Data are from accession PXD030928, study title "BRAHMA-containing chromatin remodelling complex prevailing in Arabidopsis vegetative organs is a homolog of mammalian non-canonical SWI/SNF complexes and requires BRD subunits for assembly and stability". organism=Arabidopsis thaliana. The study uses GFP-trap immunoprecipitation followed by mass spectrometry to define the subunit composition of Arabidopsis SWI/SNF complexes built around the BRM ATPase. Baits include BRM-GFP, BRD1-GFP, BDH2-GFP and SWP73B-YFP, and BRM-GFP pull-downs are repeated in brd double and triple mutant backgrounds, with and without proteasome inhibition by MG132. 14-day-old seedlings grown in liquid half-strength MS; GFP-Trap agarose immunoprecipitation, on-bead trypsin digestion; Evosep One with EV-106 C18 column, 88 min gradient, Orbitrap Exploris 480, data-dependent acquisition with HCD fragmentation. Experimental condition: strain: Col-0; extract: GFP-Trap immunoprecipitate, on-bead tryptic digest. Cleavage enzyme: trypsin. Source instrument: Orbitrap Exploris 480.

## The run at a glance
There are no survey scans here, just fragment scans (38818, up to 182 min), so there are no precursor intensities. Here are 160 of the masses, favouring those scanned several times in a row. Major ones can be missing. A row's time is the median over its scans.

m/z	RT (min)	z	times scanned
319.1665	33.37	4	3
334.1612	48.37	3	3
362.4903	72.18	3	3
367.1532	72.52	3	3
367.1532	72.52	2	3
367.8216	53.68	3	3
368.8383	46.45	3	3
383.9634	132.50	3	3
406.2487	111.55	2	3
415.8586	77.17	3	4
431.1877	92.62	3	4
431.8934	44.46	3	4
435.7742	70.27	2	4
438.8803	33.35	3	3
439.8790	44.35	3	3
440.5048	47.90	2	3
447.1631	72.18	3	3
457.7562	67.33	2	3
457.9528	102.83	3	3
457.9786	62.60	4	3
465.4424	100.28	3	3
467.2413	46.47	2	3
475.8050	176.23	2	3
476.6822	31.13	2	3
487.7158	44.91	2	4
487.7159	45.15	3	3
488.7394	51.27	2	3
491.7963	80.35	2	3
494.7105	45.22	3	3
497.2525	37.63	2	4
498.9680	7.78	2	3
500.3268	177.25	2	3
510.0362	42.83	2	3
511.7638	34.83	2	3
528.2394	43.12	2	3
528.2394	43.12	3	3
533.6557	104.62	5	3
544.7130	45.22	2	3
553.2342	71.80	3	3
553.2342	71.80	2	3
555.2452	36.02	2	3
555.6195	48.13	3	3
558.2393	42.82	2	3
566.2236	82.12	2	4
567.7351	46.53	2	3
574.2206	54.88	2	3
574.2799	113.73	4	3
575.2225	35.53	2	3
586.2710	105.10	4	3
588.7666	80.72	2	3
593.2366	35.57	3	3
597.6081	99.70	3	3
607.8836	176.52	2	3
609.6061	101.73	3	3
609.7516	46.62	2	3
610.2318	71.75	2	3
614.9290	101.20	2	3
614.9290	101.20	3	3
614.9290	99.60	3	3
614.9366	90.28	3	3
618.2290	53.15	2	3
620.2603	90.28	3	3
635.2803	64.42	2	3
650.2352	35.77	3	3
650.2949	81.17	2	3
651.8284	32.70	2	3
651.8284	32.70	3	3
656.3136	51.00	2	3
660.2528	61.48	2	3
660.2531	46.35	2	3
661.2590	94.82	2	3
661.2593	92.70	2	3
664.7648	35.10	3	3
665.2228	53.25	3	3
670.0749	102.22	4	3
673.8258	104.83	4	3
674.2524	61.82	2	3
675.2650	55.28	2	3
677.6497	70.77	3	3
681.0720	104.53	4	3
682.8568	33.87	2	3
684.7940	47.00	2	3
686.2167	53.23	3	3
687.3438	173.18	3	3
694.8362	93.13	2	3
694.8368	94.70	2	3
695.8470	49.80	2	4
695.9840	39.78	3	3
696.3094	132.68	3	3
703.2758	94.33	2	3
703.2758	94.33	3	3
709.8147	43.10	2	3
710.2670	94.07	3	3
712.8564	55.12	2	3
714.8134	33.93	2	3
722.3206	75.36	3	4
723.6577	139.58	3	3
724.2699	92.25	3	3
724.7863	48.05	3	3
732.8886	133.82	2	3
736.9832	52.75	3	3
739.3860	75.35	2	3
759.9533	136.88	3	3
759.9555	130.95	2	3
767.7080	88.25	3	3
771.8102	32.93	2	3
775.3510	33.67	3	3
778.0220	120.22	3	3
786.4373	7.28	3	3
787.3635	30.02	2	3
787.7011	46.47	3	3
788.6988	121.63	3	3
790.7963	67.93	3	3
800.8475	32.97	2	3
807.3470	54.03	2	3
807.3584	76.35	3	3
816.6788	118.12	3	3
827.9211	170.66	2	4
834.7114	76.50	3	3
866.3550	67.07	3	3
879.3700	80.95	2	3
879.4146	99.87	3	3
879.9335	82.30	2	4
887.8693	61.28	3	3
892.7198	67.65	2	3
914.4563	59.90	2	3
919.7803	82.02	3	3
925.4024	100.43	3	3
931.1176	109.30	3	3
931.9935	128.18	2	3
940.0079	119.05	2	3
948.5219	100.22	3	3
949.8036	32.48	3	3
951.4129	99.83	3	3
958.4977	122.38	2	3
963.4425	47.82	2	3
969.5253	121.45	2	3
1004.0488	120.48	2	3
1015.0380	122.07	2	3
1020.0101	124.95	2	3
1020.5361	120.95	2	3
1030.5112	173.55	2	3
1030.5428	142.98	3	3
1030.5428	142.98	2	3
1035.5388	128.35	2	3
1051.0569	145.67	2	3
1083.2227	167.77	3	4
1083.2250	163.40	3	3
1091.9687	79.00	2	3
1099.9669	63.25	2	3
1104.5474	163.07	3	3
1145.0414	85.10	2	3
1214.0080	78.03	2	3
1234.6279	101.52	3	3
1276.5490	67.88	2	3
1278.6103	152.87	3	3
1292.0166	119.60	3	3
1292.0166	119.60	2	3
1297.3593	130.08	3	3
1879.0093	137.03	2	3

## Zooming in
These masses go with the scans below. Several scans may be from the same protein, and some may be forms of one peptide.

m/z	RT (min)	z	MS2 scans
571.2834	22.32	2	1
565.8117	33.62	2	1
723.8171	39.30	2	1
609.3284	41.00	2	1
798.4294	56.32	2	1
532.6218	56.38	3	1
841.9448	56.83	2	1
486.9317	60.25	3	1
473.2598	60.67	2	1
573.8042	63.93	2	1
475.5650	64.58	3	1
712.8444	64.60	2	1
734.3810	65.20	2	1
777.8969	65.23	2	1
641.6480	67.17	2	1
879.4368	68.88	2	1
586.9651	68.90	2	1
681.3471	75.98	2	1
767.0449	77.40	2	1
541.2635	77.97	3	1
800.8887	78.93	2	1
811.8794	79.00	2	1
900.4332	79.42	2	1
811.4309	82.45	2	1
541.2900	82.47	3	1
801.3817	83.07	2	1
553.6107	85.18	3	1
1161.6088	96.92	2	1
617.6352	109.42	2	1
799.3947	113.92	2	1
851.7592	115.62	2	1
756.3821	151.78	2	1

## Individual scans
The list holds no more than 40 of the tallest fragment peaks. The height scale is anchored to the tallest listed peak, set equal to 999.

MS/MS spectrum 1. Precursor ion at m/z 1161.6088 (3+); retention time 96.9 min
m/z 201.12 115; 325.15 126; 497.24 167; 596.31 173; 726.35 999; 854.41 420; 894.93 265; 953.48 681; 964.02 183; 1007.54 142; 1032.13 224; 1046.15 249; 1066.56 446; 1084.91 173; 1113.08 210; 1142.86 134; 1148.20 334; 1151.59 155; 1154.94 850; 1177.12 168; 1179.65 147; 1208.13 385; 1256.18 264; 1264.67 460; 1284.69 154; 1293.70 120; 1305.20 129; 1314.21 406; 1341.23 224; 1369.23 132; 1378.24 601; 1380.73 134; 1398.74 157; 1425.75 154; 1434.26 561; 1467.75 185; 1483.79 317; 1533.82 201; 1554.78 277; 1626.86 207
Marked peaks:
y8 726.35
y9 854.41
y10 953.48
y11 1066.56
y12 1179.65
y13 1293.70
y14 1380.73
y15 1467.75
y16 1554.78
y22^2 1113.08
y23^2 1177.12
y25^2 1284.69
y26^2 1341.23
y27^2 1398.74
y28^2 1434.26
y32^2 1626.86
y32^3 1084.91
b18^2 964.02
b19^2 1007.54
b22^2 1151.59
b23^2 1208.13
b24^2 1264.67
b25^2 1314.21
b26^2 1378.24
b29^2 1483.79
y28-NH3^2 1425.75
b3-H2O 325.15
b5-H2O 497.24
b6-H2O 596.31
b25-H2O^2 1305.20
b26-H2O^2 1369.23
a2 201.12
precursor-H2O^3 1154.94
Sequence: EVNATVADLSKKPSKNMLSSSNLIVQPGGPGGER via the M+2 peak
How sure: 0.99
From: ATP-dependent helicase BRM (BRM, Q6EVK6)

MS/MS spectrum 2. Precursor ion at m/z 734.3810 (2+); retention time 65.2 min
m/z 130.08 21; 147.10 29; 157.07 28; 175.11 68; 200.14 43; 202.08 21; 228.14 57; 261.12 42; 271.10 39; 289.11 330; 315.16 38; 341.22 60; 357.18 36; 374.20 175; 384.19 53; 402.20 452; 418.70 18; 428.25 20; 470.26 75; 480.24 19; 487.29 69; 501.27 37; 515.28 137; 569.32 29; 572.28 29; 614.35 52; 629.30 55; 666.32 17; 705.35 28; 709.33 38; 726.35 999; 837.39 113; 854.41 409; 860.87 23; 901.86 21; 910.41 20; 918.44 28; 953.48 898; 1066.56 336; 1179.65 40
Marked peaks:
y6 572.28
y7 629.30
y8 726.35
y9 854.41
y10 953.48
y11 1066.56
y12 1179.65
b3 289.11
b4 402.20
b5 515.28
b6 614.35
y8-NH3 709.33
y9-NH3 837.39
y9-H2O^2 418.70
b3-H2O 271.10
b4-H2O 384.19
a3 261.12
a4 374.20
a5 487.29
internal NL-CO 200.14
internal SN 202.08
internal NL 228.14
internal SNL 315.16
internal NLI 341.22
Sequence: SSNLIVQPGGPGGER
How sure: 0.99
From: ATP-dependent helicase BRM (BRM, Q6EVK6)

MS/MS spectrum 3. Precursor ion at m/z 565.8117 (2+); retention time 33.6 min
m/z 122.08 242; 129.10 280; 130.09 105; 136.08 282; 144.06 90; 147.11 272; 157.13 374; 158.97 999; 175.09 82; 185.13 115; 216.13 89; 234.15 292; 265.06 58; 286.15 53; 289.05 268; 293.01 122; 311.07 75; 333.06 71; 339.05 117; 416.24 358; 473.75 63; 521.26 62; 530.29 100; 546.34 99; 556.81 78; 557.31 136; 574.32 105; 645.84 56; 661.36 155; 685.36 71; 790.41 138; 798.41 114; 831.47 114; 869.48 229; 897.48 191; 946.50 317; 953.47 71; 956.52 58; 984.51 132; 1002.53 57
Marked peaks:
y2 234.15
y6 574.32
y8 831.47
y8^2 416.24
y9 946.50
y9^2 473.75
y10^2 530.29
b2 185.13
b5 557.31
b8 798.41
b9 897.48
b10 984.51
y1-NH3 130.09
y2-H2O 216.13
a2 157.13
a9 869.48
a10 956.52
precursor-H2O^2 556.81
Sequence: ALDTRPGSVSK
How sure: 0.99
From: ATP-dependent helicase BRM (BRM, Q6EVK6)

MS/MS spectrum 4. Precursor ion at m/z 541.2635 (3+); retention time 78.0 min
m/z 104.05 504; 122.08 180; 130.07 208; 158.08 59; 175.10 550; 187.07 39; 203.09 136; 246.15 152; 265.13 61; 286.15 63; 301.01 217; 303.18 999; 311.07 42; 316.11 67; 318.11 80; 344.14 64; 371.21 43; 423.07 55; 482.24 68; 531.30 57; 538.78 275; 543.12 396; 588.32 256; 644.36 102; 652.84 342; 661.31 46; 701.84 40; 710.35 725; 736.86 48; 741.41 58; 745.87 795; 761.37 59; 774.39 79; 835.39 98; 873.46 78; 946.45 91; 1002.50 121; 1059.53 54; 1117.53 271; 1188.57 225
Marked peaks:
y2 303.18
y8^2 482.24
y9^2 538.78
y10^2 588.32
y11^2 652.84
y12^2 710.35
y13^2 745.87
b2 203.09
b3 318.11
y2-NH3 286.15
y6-NH3 761.37
y8-NH3 946.45
y9-NH3 1059.53
y12-NH3^2 701.84
y13-H2O^2 736.86
internal AD 187.07
internal ADE 316.11
internal DEV 344.14
imm. M 104.05
Sequence: MADEVINAGRFDQR
How sure: 0.99
From: ATP-dependent helicase BRM (BRM, Q6EVK6)

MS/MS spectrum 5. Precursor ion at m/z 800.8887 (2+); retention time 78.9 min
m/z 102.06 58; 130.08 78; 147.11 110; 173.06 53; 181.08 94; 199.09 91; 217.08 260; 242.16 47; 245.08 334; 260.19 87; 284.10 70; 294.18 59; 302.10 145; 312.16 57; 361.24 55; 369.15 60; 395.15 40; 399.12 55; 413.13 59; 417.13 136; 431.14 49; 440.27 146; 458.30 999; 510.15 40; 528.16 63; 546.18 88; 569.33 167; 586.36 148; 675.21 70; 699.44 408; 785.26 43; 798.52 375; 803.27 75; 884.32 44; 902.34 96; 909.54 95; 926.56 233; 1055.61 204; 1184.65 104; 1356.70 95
Marked peaks:
y1 147.11
y2 260.19
y3 361.24
y4 458.30
y5 586.36
y6 699.44
y7 798.52
y8 926.56
y9 1055.61
y10 1184.65
y12 1356.70
b2 245.08
b3 302.10
b4 417.13
b6 675.21
b7 803.27
b8 902.34
y5-NH3 569.33
y8-NH3 909.54
b4-H2O 399.12
b5-H2O 528.16
b7-H2O 785.26
b8-H2O 884.32
a2 217.08
internal GD 173.06
internal EGDE 431.14
imm. E 102.06
Sequence: DEGDEEQVLQPTIK
How sure: 0.99
From: ATP-dependent helicase BRM (BRM, Q6EVK6)

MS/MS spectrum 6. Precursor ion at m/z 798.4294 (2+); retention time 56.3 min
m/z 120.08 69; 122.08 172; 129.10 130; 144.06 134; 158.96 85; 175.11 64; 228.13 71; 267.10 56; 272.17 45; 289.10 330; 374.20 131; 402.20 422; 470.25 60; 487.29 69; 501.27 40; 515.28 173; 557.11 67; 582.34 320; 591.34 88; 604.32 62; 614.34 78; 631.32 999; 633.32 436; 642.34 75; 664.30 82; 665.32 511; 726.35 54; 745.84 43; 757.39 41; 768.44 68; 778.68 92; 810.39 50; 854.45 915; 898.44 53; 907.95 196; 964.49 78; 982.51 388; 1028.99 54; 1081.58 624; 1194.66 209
Relative to scan 2, this peptide measures about 128.10 Da heavier. Shared peaks include that scan's b4 and b5. Moved by the same mass: that scan's y7 to 757.39 (y8 here), y8 to 854.45 (y9 here), y9 to 982.51 (y10 here), y10 to 1081.58 (y11 here), y11 to 1194.66 (y12 here).
Marked peaks:
y8 757.39
y9 854.45
y10 982.51
y11 1081.58
y12 1194.66
b4 402.20
b5 515.28
y10-H2O 964.49
a4 374.20
a5 487.29
Sequence: SSNLIVQPGGPGGERK
How sure: 0.90
From: ATP-dependent helicase BRM (BRM, Q6EVK6)

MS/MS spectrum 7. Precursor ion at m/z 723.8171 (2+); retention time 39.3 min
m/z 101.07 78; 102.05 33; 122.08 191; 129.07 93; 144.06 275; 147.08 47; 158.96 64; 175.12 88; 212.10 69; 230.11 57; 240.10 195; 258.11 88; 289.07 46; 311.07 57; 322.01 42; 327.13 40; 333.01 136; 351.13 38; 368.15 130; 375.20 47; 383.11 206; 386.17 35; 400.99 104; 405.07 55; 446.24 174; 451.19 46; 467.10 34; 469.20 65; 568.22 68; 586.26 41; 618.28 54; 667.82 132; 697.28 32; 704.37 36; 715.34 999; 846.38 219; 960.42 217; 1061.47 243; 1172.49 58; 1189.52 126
Marked peaks:
y1 175.12
y3 375.20
y4 446.24
y6 618.28
y7 715.34
y8 846.38
y9 960.42
y10 1061.47
y11 1189.52
b2 258.11
b3 386.17
y11-NH3 1172.49
y11-H2O^2 586.26
b2-H2O 240.10
b3-H2O 368.15
b4-H2O 469.20
a2 230.11
imm. Q 101.07
Sequence: EQQTNMPGDAAER
How sure: 0.99
From: ATP-dependent helicase BRM (BRM, Q6EVK6)

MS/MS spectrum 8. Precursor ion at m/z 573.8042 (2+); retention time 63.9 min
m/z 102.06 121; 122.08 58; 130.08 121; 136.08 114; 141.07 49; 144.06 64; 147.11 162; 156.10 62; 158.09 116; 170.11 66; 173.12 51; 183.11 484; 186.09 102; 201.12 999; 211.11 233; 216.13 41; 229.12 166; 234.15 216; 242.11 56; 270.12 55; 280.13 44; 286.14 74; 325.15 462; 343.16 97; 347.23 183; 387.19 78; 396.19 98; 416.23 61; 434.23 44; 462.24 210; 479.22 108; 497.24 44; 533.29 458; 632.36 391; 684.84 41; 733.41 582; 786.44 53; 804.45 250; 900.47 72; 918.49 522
Marked peaks:
y1 147.11
y2 234.15
y3 347.23
y5 533.29
y6 632.36
y7 733.41
y8 804.45
y9 918.49
b2 229.12
b3 343.16
y2-H2O 216.13
y8-H2O 786.44
b2-H2O 211.11
b3-H2O 325.15
b4-H2O 396.19
b5-H2O 497.24
a1 102.06
a2 201.12
internal NA-CO 158.09
internal NA 186.09
internal VAD 286.14
internal TVAD 387.19
Sequence: EVNATVADLSK
How sure: 0.99
From: ATP-dependent helicase BRM (BRM, Q6EVK6)

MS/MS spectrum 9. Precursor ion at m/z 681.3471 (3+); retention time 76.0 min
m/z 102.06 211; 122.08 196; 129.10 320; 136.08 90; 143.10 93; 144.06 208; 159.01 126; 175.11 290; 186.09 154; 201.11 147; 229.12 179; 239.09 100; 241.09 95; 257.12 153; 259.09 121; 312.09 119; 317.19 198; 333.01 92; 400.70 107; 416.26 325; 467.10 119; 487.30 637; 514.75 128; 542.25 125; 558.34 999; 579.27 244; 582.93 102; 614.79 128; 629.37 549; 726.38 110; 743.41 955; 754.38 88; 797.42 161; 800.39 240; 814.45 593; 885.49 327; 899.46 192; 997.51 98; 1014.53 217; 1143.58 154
Marked peaks:
y3 317.19
y4 416.26
y5 487.30
y6 558.34
y7 629.37
y8 743.41
y9 814.45
y10 885.49
y11 1014.53
y12 1143.58
b7 800.39
b7^2 400.70
b8 899.46
b9^2 514.75
b10^2 579.27
b11^2 614.79
y8-NH3 726.38
y9-NH3 797.42
y11-NH3 997.51
internal AN 186.09
internal QQ 257.12
internal EE 259.09
imm. E 102.06
Sequence: ATKNQQEVEEAANAAAVAAR
How sure: 0.99
From: ATP-dependent helicase BRM (BRM, Q6EVK6)

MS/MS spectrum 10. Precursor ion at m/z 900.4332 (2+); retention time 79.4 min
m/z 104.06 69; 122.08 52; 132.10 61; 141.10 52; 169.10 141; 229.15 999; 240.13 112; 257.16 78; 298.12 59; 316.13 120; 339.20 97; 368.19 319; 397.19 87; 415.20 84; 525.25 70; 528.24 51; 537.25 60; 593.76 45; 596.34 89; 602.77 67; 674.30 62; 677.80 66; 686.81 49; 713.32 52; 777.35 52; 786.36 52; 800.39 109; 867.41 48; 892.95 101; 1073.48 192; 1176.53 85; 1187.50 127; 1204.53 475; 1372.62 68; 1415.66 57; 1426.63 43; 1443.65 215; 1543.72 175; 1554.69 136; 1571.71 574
Marked peaks:
y1 132.10
y2 229.15
y6 596.34
b7 800.39
b10 1073.48
b10^2 537.25
b11 1204.53
b11^2 602.77
b13 1372.62
b13^2 686.81
b14 1443.65
b15 1571.71
b15^2 786.36
y3-H2O 339.20
b10-H2O^2 528.24
b11-NH3 1187.50
b11-H2O^2 593.76
b13-H2O^2 677.80
b14-NH3 1426.63
b14-H2O^2 713.32
b15-NH3 1554.69
b15-H2O^2 777.35
a11 1176.53
a14 1415.66
a15 1543.72
internal PA-CO 141.10
internal PA 169.10
internal PAA 240.13
internal PAAQ 368.19
Sequence: QTAERVDGSEMPAAQPL
How sure: 0.90
From: ATP-dependent helicase BRM (BRM, Q6EVK6)

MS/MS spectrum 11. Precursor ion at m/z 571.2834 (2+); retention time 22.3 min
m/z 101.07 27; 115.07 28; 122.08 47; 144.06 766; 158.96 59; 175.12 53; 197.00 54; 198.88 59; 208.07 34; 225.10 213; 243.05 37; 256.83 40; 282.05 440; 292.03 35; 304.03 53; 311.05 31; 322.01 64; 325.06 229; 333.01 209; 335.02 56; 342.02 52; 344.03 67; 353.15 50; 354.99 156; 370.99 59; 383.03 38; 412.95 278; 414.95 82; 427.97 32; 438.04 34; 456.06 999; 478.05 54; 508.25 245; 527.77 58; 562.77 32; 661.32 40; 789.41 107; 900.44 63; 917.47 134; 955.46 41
Marked peaks:
y1 175.12
y5 661.32
y6 789.41
y7 917.47
y8^2 527.77
b2 225.10
b3 353.15
y7-NH3 900.44
precursor-NH3^2 562.77
imm. Q 101.07
Sequence: SHQKEDELR
How sure: 0.90
From: ATP-dependent helicase BRM (BRM, Q6EVK6)

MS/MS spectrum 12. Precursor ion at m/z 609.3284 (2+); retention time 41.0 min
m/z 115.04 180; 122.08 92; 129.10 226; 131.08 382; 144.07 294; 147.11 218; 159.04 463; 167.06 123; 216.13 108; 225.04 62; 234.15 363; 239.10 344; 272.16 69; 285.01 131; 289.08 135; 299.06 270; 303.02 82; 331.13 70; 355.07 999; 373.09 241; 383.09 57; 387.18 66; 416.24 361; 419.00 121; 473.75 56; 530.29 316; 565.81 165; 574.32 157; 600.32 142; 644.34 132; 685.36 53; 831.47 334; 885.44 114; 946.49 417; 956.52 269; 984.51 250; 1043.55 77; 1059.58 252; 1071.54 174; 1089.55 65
Against scan 3, the neutral mass is about 87.03 Da heavier. Recurring here: that scan's y2, y6, y8, y8^2, y9, y9^2 and y10^2. Moved by the same mass: scan 3's b2 to 272.16 (b3 here), b5 to 644.34 (b6 here), b8 to 885.44 (b9 here), b9 to 984.51 (b10 here), b10 to 1071.54 (b11 here).
Marked peaks:
y1 147.11
y2 234.15
y6 574.32
y8 831.47
y8^2 416.24
y9 946.49
y9^2 473.75
y10 1059.58
y10^2 530.29
y11^2 565.81
b3 272.16
b6 644.34
b9 885.44
b10 984.51
b11 1071.54
y1-H2O 129.10
y2-H2O 216.13
a2 131.08
a10 956.52
a11 1043.55
precursor-H2O^2 600.32
Sequence: SALDTRPGSVSK
How sure: 0.99
From: ATP-dependent helicase BRM (BRM, Q6EVK6)

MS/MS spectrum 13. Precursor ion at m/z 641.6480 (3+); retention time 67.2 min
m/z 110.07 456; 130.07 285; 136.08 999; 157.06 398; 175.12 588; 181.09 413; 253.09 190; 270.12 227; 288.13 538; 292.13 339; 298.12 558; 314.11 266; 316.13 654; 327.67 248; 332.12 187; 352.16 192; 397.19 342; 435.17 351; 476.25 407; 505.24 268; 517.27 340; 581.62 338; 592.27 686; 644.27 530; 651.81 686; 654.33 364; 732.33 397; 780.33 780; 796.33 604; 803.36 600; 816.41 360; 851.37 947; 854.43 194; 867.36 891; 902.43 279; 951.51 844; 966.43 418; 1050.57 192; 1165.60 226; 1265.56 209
Marked peaks:
y1 175.12
y4 517.27
y5 654.33
y5^2 327.67
y8 951.51
y8^2 476.25
y9 1050.57
y10 1165.60
y14^2 816.41
b2 292.13
internal VHD 352.16
imm. H 110.07
imm. Y 136.08
Sequence: YQETVHDVPSLHEVNR
How sure: 0.99
From: ATP-dependent helicase BRM (BRM, Q6EVK6)

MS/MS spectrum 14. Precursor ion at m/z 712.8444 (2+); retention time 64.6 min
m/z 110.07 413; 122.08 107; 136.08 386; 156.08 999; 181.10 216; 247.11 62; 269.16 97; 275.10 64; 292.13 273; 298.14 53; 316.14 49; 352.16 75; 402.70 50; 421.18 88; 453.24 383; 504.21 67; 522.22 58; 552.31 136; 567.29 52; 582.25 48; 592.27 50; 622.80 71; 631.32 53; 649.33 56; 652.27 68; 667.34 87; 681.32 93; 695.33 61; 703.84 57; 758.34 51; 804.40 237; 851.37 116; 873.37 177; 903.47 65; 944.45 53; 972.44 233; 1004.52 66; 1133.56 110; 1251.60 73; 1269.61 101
Compared with scan 13, the neutral mass is about 498.25 Da lighter. The peaks in common include scan 13's b2. Moved by the same mass, divided by the ion's charge: that scan's y9 to 552.31 (y5 here), y10 to 667.34 (y6 here), y14^2 to 567.29 (y10^2 here).
Marked peaks:
y1 156.08
y2 269.16
y4 453.24
y5 552.31
y6 667.34
y7 804.40
y7^2 402.70
y8 903.47
y9 1004.52
y10 1133.56
y10^2 567.29
y11^2 631.32
b2 292.13
b3 421.18
b4 522.22
b6 758.34
b7 873.37
b8 972.44
b11 1269.61
y6-H2O 649.33
y11-NH3^2 622.80
b2-NH3 275.10
b4-H2O 504.21
b11-H2O 1251.60
a8 944.45
precursor-H2O^2 703.84
internal VHD 352.16
imm. H 110.07
imm. Y 136.08
Sequence: YQETVHDVPSLH
How sure: 0.99
From: ATP-dependent helicase BRM (BRM, Q6EVK6)

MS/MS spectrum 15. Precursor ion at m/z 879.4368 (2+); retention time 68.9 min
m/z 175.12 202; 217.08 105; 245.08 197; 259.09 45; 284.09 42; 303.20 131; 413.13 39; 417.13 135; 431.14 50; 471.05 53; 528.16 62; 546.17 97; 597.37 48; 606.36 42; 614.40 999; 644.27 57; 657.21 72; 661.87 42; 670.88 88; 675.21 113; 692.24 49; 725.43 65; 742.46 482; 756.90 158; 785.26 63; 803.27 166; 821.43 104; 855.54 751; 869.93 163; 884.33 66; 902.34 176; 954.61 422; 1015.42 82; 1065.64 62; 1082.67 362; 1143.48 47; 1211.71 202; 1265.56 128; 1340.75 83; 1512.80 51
Marked peaks:
y1 175.12
y5 614.40
y6 742.46
y7 855.54
y8 954.61
y9 1082.67
y10 1211.71
y10^2 606.36
y11 1340.75
y11^2 670.88
y13 1512.80
y13^2 756.90
y14^2 821.43
b2 245.08
b4 417.13
b5 546.17
b6 675.21
b7 803.27
b8 902.34
b9 1015.42
b10 1143.48
y5-NH3 597.37
y6-NH3 725.43
y9-NH3 1065.64
y11-H2O^2 661.87
b3-H2O 284.09
b5-H2O 528.16
b7-H2O 785.26
b8-H2O 884.33
a2 217.08
precursor-H2O^2 869.93
internal EE 259.09
internal EGDE 431.14
Sequence: DEGDEEQVLQPTIKR via the M+1 peak
How sure: 0.99
From: ATP-dependent helicase BRM (BRM, Q6EVK6)

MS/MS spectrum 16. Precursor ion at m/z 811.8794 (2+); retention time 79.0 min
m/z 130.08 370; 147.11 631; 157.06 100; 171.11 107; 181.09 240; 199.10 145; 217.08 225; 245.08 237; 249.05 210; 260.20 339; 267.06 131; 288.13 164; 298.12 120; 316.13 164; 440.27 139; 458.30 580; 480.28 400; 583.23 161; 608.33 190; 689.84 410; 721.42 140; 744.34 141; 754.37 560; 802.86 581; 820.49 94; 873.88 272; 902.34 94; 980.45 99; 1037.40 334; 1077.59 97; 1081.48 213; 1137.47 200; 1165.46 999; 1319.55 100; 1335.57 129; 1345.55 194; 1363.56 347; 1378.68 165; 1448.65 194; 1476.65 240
Marked peaks: none made
Sequence: not identified

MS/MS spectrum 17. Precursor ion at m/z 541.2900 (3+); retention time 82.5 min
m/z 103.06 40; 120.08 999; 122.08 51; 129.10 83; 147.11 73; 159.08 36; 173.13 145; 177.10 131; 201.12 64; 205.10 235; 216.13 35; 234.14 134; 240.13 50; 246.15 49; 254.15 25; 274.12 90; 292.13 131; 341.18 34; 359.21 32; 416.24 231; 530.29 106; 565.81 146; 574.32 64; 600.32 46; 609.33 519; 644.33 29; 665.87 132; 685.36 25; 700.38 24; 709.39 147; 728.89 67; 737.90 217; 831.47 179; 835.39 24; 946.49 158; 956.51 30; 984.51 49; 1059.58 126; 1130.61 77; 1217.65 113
Compared with scan 12, this peptide measures about 404.21 Da heavier. Recurring here: that scan's y2, y6, y8, y8^2, y9, y10, y10^2 and y11^2.
Marked peaks:
y1 147.11
y2 234.14
y6 574.32
y8 831.47
y8^2 416.24
y9 946.49
y10 1059.58
y10^2 530.29
y11 1130.61
y11^2 565.81
y12 1217.65
y12^2 609.33
y13^2 665.87
y14^2 709.39
y15^2 737.90
b2 205.10
b3 292.13
y1-H2O 129.10
y2-H2O 216.13
y12-H2O^2 600.32
y14-H2O^2 700.38
y15-H2O^2 728.89
b3-H2O 274.12
a2 177.10
internal SA 159.08
internal SL-CO 173.13
internal SL 201.12
internal PGSV 341.18
imm. F 120.08
Sequence: FGSLSALDTRPGSVSK
How sure: 0.99
From: ATP-dependent helicase BRM (BRM, Q6EVK6)

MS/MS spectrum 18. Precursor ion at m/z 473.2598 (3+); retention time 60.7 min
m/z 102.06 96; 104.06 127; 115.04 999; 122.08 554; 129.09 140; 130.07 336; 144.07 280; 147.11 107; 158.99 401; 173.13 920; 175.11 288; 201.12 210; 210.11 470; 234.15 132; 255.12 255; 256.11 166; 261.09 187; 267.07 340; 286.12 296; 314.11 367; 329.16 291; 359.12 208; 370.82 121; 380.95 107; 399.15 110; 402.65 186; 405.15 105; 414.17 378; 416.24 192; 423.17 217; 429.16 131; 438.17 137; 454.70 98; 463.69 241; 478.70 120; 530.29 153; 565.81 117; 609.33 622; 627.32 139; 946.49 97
Against scan 12, the neutral mass is about 200.12 Da heavier. Shared peaks include scan 12's y2, y8^2, y9 and y11^2.
Marked peaks:
y2 234.15
y8^2 416.24
y9 946.49
y11^2 565.81
y12^2 609.33
b2 201.12
b13-H2O^2 627.32
a2 173.13
Sequence: SLSALDTRPGSVSK
How sure: 0.90
From: ATP-dependent helicase BRM (BRM, Q6EVK6)

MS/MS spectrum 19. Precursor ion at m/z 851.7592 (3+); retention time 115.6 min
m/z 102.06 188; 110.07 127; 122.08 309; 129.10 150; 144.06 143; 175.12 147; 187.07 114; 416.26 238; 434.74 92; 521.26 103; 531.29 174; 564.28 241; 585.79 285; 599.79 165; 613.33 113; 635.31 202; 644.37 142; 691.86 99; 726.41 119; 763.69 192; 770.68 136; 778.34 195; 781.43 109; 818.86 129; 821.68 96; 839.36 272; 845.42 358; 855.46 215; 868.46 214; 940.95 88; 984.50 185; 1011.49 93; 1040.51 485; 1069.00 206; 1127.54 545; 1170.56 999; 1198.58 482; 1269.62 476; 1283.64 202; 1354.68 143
Marked peaks:
y1 175.12
y3 416.26
y4 531.29
y5 644.37
y6 781.43
y7 868.46
y7^2 434.74
y9 1040.51
y10 1127.54
y10^2 564.28
y11 1198.58
y11^2 599.79
y12 1269.62
y12^2 635.31
y13^2 691.86
b5 613.33
b6 726.41
b7 855.46
b8 984.50
b9^2 521.26
b10 1170.56
b10^2 585.79
b11 1283.64
b12 1354.68
b19^2 1011.49
b20^2 1069.00
precursor-H2O^3 845.42
internal EG 187.07
imm. E 102.06
imm. H 110.07
Sequence: RLLDDLEEGEIAASGDSHIDLQR via the M+1 peak
How sure: 0.99
From: ATP-dependent helicase BRM (BRM, Q6EVK6)

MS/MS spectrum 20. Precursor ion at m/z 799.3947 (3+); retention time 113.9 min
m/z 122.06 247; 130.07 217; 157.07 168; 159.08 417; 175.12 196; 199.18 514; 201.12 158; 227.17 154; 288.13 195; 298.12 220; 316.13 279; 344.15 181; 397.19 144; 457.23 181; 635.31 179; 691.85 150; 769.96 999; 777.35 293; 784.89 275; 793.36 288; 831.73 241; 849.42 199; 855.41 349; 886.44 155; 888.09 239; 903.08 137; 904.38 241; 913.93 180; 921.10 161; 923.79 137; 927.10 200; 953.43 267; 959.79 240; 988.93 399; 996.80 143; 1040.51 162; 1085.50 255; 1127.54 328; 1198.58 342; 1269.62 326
Marked peaks:
y1 175.12
y9 1040.51
y12^2 635.31
y13^2 691.85
y15^2 784.89
y17^2 913.93
y20^2 1085.50
b2 227.17
b4 457.23
b10 1127.54
b11 1198.58
b12 1269.62
a2 199.18
internal LDD 344.15
Sequence: LLDDLEEGEIAASGDSHIDLQR
How sure: 0.99
From: ATP-dependent helicase BRM (BRM, Q6EVK6)

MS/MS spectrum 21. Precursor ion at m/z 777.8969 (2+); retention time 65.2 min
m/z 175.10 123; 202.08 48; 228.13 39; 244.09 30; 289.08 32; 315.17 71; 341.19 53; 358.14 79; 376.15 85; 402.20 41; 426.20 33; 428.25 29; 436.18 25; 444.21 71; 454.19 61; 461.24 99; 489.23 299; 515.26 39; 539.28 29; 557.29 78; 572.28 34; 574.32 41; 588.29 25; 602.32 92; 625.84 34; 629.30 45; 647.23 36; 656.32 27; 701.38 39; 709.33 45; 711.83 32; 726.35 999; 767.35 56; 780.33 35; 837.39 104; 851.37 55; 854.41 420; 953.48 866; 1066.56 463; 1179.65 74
Relative to scan 2, the neutral mass is about 87.03 Da heavier. Recurring here: scan 2's y6, y7, y8, y9, y10, y11 and y12. Shifted by that mass: that scan's b3 to 376.15 (b4 here), b4 to 489.23 (b5 here), b5 to 602.32 (b6 here), b6 to 701.38 (b7 here).
Marked peaks:
y5 515.26
y6 572.28
y7 629.30
y8 726.35
y9 854.41
y10 953.48
y11 1066.56
y12 1179.65
b4 376.15
b5 489.23
b6 602.32
b7 701.38
y8-NH3 709.33
y9-NH3 837.39
b3-H2O 244.09
b4-H2O 358.14
a5 461.24
a6 574.32
internal SN 202.08
internal NL 228.13
internal SNL 315.17
internal SSNL 402.20
internal SNLI 428.25
Sequence: SSSNLIVQPGGPGGER
How sure: 0.99
From: ATP-dependent helicase BRM (BRM, Q6EVK6)

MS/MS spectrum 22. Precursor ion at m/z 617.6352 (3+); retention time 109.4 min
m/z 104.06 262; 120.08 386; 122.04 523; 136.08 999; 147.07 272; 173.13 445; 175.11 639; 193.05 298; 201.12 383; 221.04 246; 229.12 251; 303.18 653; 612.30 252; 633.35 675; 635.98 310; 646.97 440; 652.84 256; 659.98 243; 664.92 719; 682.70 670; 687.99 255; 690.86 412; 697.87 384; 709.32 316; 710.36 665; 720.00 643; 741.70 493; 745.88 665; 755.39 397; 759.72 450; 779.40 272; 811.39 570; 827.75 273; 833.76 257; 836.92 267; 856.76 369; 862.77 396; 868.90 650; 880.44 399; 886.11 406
Marked peaks:
y2 303.18
y11^2 652.84
y12^2 710.36
y13^2 745.88
y14^2 811.39
y15^2 868.90
b2 229.12
a2 201.12
imm. F 120.08
Sequence: IDMADEVINAGRFDQR via the M+1 peak
How sure: 0.90
From: ATP-dependent helicase BRM (BRM, Q6EVK6)

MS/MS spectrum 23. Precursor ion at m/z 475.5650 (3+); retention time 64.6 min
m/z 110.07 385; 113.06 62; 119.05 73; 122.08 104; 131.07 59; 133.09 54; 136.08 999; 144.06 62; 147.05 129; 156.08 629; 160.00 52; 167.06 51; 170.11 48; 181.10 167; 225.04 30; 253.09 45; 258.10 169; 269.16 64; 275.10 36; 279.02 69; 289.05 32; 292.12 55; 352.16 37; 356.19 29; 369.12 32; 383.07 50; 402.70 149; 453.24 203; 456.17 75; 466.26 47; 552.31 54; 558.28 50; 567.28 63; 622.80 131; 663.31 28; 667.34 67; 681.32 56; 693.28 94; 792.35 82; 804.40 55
The same neutral mass as scan 14, at another charge and at about the same time. Shared peaks include that scan's y1, y2, y4, y5, y6, y7, y7^2 and y10^2.
Marked peaks:
y1 156.08
y2 269.16
y3 356.19
y4 453.24
y5 552.31
y6 667.34
y7 804.40
y7^2 402.70
y10^2 567.28
y10-H2O^2 558.28
y11-NH3^2 622.80
b2-NH3 275.10
internal HD 253.09
internal VHD 352.16
imm. H 110.07
imm. Y 136.08
Sequence: YQETVHDVPSLH
How sure: 0.99
From: ATP-dependent helicase BRM (BRM, Q6EVK6)

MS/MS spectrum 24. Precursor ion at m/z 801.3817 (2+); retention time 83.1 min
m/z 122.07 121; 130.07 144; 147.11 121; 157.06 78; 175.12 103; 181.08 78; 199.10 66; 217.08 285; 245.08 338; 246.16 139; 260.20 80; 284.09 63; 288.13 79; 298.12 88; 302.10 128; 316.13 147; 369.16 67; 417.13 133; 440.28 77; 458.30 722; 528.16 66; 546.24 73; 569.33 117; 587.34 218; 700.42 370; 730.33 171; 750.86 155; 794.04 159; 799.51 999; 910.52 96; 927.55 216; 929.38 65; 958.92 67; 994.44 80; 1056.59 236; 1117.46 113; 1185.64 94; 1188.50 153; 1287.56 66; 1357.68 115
Relative to scan 5, the neutral mass is about 0.99 Da heavier. Recurring here: that scan's b3, b4, y2 and y4. Moved by the same mass: scan 5's y5 to 587.34, y6 to 700.42, y8 to 927.55, y9 to 1056.59, y10 to 1185.64.
Marked peaks:
y2 260.20
y4 458.30
y5 587.34
y6 700.42
y8 927.55
y9 1056.59
y10 1185.64
y12 1357.68
b3 302.10
b4 417.13
y5-H2O 569.33
y8-NH3 910.52
b3-H2O 284.09
b5-H2O 528.16
a2 217.08
Sequence: DEGDEEQVLQ(deam)PTIK
How sure: 0.99
From: ATP-dependent helicase BRM (BRM, Q6EVK6)

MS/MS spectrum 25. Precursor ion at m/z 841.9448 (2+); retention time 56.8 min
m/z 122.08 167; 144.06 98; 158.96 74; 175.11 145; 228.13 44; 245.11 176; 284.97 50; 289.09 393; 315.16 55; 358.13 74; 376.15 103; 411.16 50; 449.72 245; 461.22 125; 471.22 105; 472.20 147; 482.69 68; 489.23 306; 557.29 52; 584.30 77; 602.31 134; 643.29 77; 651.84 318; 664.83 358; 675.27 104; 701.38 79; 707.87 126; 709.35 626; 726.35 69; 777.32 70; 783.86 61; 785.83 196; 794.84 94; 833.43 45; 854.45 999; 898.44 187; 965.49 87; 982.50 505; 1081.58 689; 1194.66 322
Relative to scan 6, the neutral mass is about 87.03 Da heavier. Recurring here: that scan's y9, y10, y11 and y12. Moved by the same mass: that scan's b4 to 489.23 (b5 here), b5 to 602.31 (b6 here).
Marked peaks:
y9 854.45
y10 982.50
y11 1081.58
y12 1194.66
b4 376.15
b5 489.23
b6 602.31
b7 701.38
b4-H2O 358.13
b5-H2O 471.22
b5-NH3 472.20
b6-H2O 584.30
precursor-NH3^2 833.43
internal NL 228.13
Sequence: SSSNLIVQPGGPGGERK
How sure: 0.90
From: ATP-dependent helicase BRM (BRM, Q6EVK6)

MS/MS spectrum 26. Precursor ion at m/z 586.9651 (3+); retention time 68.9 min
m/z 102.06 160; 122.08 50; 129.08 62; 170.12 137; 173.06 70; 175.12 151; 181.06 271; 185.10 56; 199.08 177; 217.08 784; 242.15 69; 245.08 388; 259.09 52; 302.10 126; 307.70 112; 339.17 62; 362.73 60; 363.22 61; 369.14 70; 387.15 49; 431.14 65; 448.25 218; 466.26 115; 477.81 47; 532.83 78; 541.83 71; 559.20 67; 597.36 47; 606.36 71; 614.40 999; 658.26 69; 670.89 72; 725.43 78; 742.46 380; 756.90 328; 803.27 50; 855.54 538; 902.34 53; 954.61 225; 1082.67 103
Marked peaks:
y1 175.12
y5 614.40
y5^2 307.70
y6 742.46
y7 855.54
y8 954.61
y8^2 477.81
y9 1082.67
y10^2 606.36
y11^2 670.89
y13^2 756.90
b2 245.08
b7 803.27
b8 902.34
y6-NH3 725.43
y6-H2O^2 362.73
y6-NH3^2 363.22
y9-H2O^2 532.83
a2 217.08
internal GD 173.06
internal EE 259.09
internal EEQ-H2O 369.14
internal EEQ 387.15
internal EGDE 431.14
imm. E 102.06
Sequence: DEGDEEQVLQPTIKR via the M+2 peak
How sure: 0.99
From: ATP-dependent helicase BRM (BRM, Q6EVK6)

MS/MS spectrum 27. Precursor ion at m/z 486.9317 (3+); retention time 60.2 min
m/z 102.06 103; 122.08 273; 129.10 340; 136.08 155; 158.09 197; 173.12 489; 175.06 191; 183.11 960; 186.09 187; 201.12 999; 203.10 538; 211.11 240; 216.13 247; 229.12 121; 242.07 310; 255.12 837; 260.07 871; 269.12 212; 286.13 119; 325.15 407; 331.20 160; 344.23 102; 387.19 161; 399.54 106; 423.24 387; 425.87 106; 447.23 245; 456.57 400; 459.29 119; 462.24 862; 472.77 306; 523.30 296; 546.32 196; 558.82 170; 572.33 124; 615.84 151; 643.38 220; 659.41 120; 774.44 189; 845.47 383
Relative to scan 8, the neutral mass is about 312.18 Da heavier. Recurring here: scan 8's b2. Moved by the same mass: that scan's y1 to 459.29 (y4 here), y2 to 546.32 (y5 here), y3 to 659.41 (y6 here), y5 to 845.47 (y8 here).
Marked peaks:
y2 203.10
y3 331.20
y4 459.29
y5 546.32
y6 659.41
y7 774.44
y8 845.47
y8^2 423.24
y9^2 472.77
y10^2 523.30
y11^2 558.82
y12^2 615.84
b2 229.12
b2-H2O 211.11
b3-H2O 325.15
a1 102.06
a2 201.12
internal SKK 344.23
Sequence: EVNATVADLSKKPS
How sure: 0.99
From: ATP-dependent helicase BRM (BRM, Q6EVK6)

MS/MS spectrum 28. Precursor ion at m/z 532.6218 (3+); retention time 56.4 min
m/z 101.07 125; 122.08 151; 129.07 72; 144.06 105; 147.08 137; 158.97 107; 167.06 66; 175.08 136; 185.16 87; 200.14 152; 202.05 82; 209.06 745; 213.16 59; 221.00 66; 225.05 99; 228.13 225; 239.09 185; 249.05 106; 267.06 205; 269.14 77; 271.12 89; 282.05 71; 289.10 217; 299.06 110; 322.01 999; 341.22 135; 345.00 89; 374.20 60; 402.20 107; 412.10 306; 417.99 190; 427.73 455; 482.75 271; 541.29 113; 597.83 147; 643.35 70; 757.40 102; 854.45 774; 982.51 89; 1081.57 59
Same neutral mass as scan 6, in a different charge state and at about the same time. Recurring here: scan 6's b4, y8, y9, y10 and y11.
Marked peaks:
y6 643.35
y8 757.40
y9 854.45
y9^2 427.73
y10 982.51
y11 1081.57
y11^2 541.29
y12^2 597.83
b4 402.20
y10-H2O^2 482.75
a2 147.08
a4 374.20
internal NLI 341.22
imm. Q 101.07
Sequence: SSNLIVQPGGPGGERK
How sure: 0.90
From: ATP-dependent helicase BRM (BRM, Q6EVK6)

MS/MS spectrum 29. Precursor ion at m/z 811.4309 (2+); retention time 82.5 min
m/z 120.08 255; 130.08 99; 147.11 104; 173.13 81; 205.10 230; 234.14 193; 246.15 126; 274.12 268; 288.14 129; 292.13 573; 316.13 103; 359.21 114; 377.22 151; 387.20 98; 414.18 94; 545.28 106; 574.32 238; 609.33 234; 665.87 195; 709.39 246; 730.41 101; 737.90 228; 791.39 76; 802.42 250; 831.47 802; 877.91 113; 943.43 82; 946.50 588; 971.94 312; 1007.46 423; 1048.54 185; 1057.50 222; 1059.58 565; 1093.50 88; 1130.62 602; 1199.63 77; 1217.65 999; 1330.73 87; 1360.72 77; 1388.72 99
The same neutral mass as scan 17, in a different charge state and at about the same time. The peaks in common include scan 17's y9, y10, y11, y12, y12^2, y13^2, y14^2 and y15^2.
Marked peaks:
y1 147.11
y2 234.14
y6 574.32
y8 831.47
y9 946.50
y10 1059.58
y11 1130.62
y12 1217.65
y12^2 609.33
y13 1330.73
y13^2 665.87
y14^2 709.39
y15^2 737.90
b2 205.10
b3 292.13
b8 791.39
b10 1048.54
b14 1388.72
y12-H2O 1199.63
b3-H2O 274.12
b4-H2O 387.20
b6-H2O 545.28
a14 1360.72
precursor-H2O^2 802.42
imm. F 120.08
Sequence: FGSLSALDTRPGSVSK
How sure: 0.99
From: ATP-dependent helicase BRM (BRM, Q6EVK6)

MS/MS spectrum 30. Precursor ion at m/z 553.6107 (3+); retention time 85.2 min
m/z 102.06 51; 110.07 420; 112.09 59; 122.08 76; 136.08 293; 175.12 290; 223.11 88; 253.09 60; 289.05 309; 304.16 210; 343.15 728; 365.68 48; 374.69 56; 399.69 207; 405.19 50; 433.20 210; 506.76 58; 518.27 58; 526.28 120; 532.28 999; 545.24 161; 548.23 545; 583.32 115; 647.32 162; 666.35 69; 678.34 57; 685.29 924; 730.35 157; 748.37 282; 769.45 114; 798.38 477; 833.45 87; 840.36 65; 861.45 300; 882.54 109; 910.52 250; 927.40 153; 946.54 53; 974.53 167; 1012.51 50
Marked peaks:
y1 175.12
y2 304.16
y3 433.20
y4 548.23
y5 685.29
y5^2 343.15
y6^2 399.69
y8 1012.51
y8^2 506.76
b3 405.19
b4 518.27
b5 647.32
b6 748.37
b6^2 374.69
b7 861.45
b8 974.53
b11^2 678.34
b5-CH4SO 583.32
b6-H2O 730.35
b6-H2O^2 365.68
a7 833.45
a8 946.54
precursor-CH4SO^3 532.28
internal HD 253.09
imm. E 102.06
imm. H 110.07
imm. R-NH3 112.09
Sequence: RM(ox)TLETLLHDEER
How sure: 0.99
From: ATP-dependent helicase BRM (BRM, Q6EVK6)

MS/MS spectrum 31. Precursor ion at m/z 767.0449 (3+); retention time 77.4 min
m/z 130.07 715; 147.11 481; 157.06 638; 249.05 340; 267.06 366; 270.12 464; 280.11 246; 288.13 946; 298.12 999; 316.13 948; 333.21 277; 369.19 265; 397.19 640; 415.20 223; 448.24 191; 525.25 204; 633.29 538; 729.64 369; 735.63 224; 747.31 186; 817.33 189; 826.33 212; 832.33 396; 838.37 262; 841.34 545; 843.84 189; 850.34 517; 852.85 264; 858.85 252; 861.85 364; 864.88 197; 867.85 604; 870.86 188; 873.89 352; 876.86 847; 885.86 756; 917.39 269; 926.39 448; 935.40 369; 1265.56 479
Marked peaks: none made
Sequence: unassigned

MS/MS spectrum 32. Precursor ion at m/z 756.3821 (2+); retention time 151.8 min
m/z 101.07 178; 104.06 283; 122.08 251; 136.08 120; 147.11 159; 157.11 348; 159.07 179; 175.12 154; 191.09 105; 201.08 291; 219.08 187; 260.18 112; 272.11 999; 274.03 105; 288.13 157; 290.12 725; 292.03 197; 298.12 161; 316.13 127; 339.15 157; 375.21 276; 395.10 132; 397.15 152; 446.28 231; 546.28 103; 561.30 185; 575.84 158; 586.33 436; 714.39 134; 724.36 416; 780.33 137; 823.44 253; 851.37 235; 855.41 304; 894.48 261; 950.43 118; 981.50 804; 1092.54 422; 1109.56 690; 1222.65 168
Marked peaks:
y1 147.11
y3 446.28
y4 561.30
y5 724.36
y6 823.44
y7 894.48
y8 981.50
y9 1109.56
y10 1222.65
b2 219.08
b3 290.12
y9-NH3 1092.54
y9-H2O^2 546.28
a2 191.09
imm. Q 101.07
imm. Y 136.08
Sequence: MSAIQSAVYDWIK
How sure: 0.99
From: ATP-dependent helicase BRM (BRM, Q6EVK6)

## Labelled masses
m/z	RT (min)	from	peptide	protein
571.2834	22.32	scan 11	SHQKEDELR	BRM
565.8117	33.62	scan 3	ALDTRPGSVSK	BRM
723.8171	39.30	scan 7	EQQTNMPGDAAER	BRM
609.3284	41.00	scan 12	SALDTRPGSVSK	BRM
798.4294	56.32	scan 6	SSNLIVQPGGPGGERK	BRM
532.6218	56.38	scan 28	SSNLIVQPGGPGGERK	BRM
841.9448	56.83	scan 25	SSSNLIVQPGGPGGERK	BRM
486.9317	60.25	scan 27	EVNATVADLSKKPS	BRM
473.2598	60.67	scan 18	SLSALDTRPGSVSK	BRM
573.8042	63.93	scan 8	EVNATVADLSK	BRM
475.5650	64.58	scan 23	YQETVHDVPSLH	BRM
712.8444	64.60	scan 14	YQETVHDVPSLH	BRM
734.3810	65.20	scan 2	SSNLIVQPGGPGGER	BRM
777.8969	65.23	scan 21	SSSNLIVQPGGPGGER	BRM
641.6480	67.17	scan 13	YQETVHDVPSLHEVNR	BRM
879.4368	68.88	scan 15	DEGDEEQVLQPTIKR via the M+1 peak	BRM
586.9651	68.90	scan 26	DEGDEEQVLQPTIKR via the M+2 peak	BRM
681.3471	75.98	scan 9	ATKNQQEVEEAANAAAVAAR	BRM
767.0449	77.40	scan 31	unknown	-
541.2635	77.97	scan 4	MADEVINAGRFDQR	BRM
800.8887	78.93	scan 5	DEGDEEQVLQPTIK	BRM
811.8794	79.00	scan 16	unknown	-
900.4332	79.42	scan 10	QTAERVDGSEMPAAQPL	BRM
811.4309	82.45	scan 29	FGSLSALDTRPGSVSK	BRM
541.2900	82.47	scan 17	FGSLSALDTRPGSVSK	BRM
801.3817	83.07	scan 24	DEGDEEQVLQ(deam)PTIK	BRM
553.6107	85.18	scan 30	RM(ox)TLETLLHDEER	BRM
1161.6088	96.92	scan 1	EVNATVADLSKKPSKNMLSSSNLIVQPGGPGGER via the M+2 peak	BRM
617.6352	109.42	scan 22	IDMADEVINAGRFDQR via the M+1 peak	BRM
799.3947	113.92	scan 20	LLDDLEEGEIAASGDSHIDLQR	BRM
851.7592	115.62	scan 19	RLLDDLEEGEIAASGDSHIDLQR via the M+1 peak	BRM
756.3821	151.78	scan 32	MSAIQSAVYDWIK	BRM

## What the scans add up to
- Scans 1, 2, 3, 4, 5, 6, 7, 8, 9, 10, 11, 12, 13, 14, 15, 17, 18, 19, 20, 21, 22, 23, 24, 25, 26, 27, 28, 29, 30 and 32: 25 peptides of ATP-dependent helicase BRM (BRM, Q6EVK6). These scans cover residues 862-874, 898-917, 1232-1244, 1441-1449, 1483-1498, 1505-1533, 1574-1608, 1722-1760, 1769-1783 and 1793-1809 of its 2193 residues.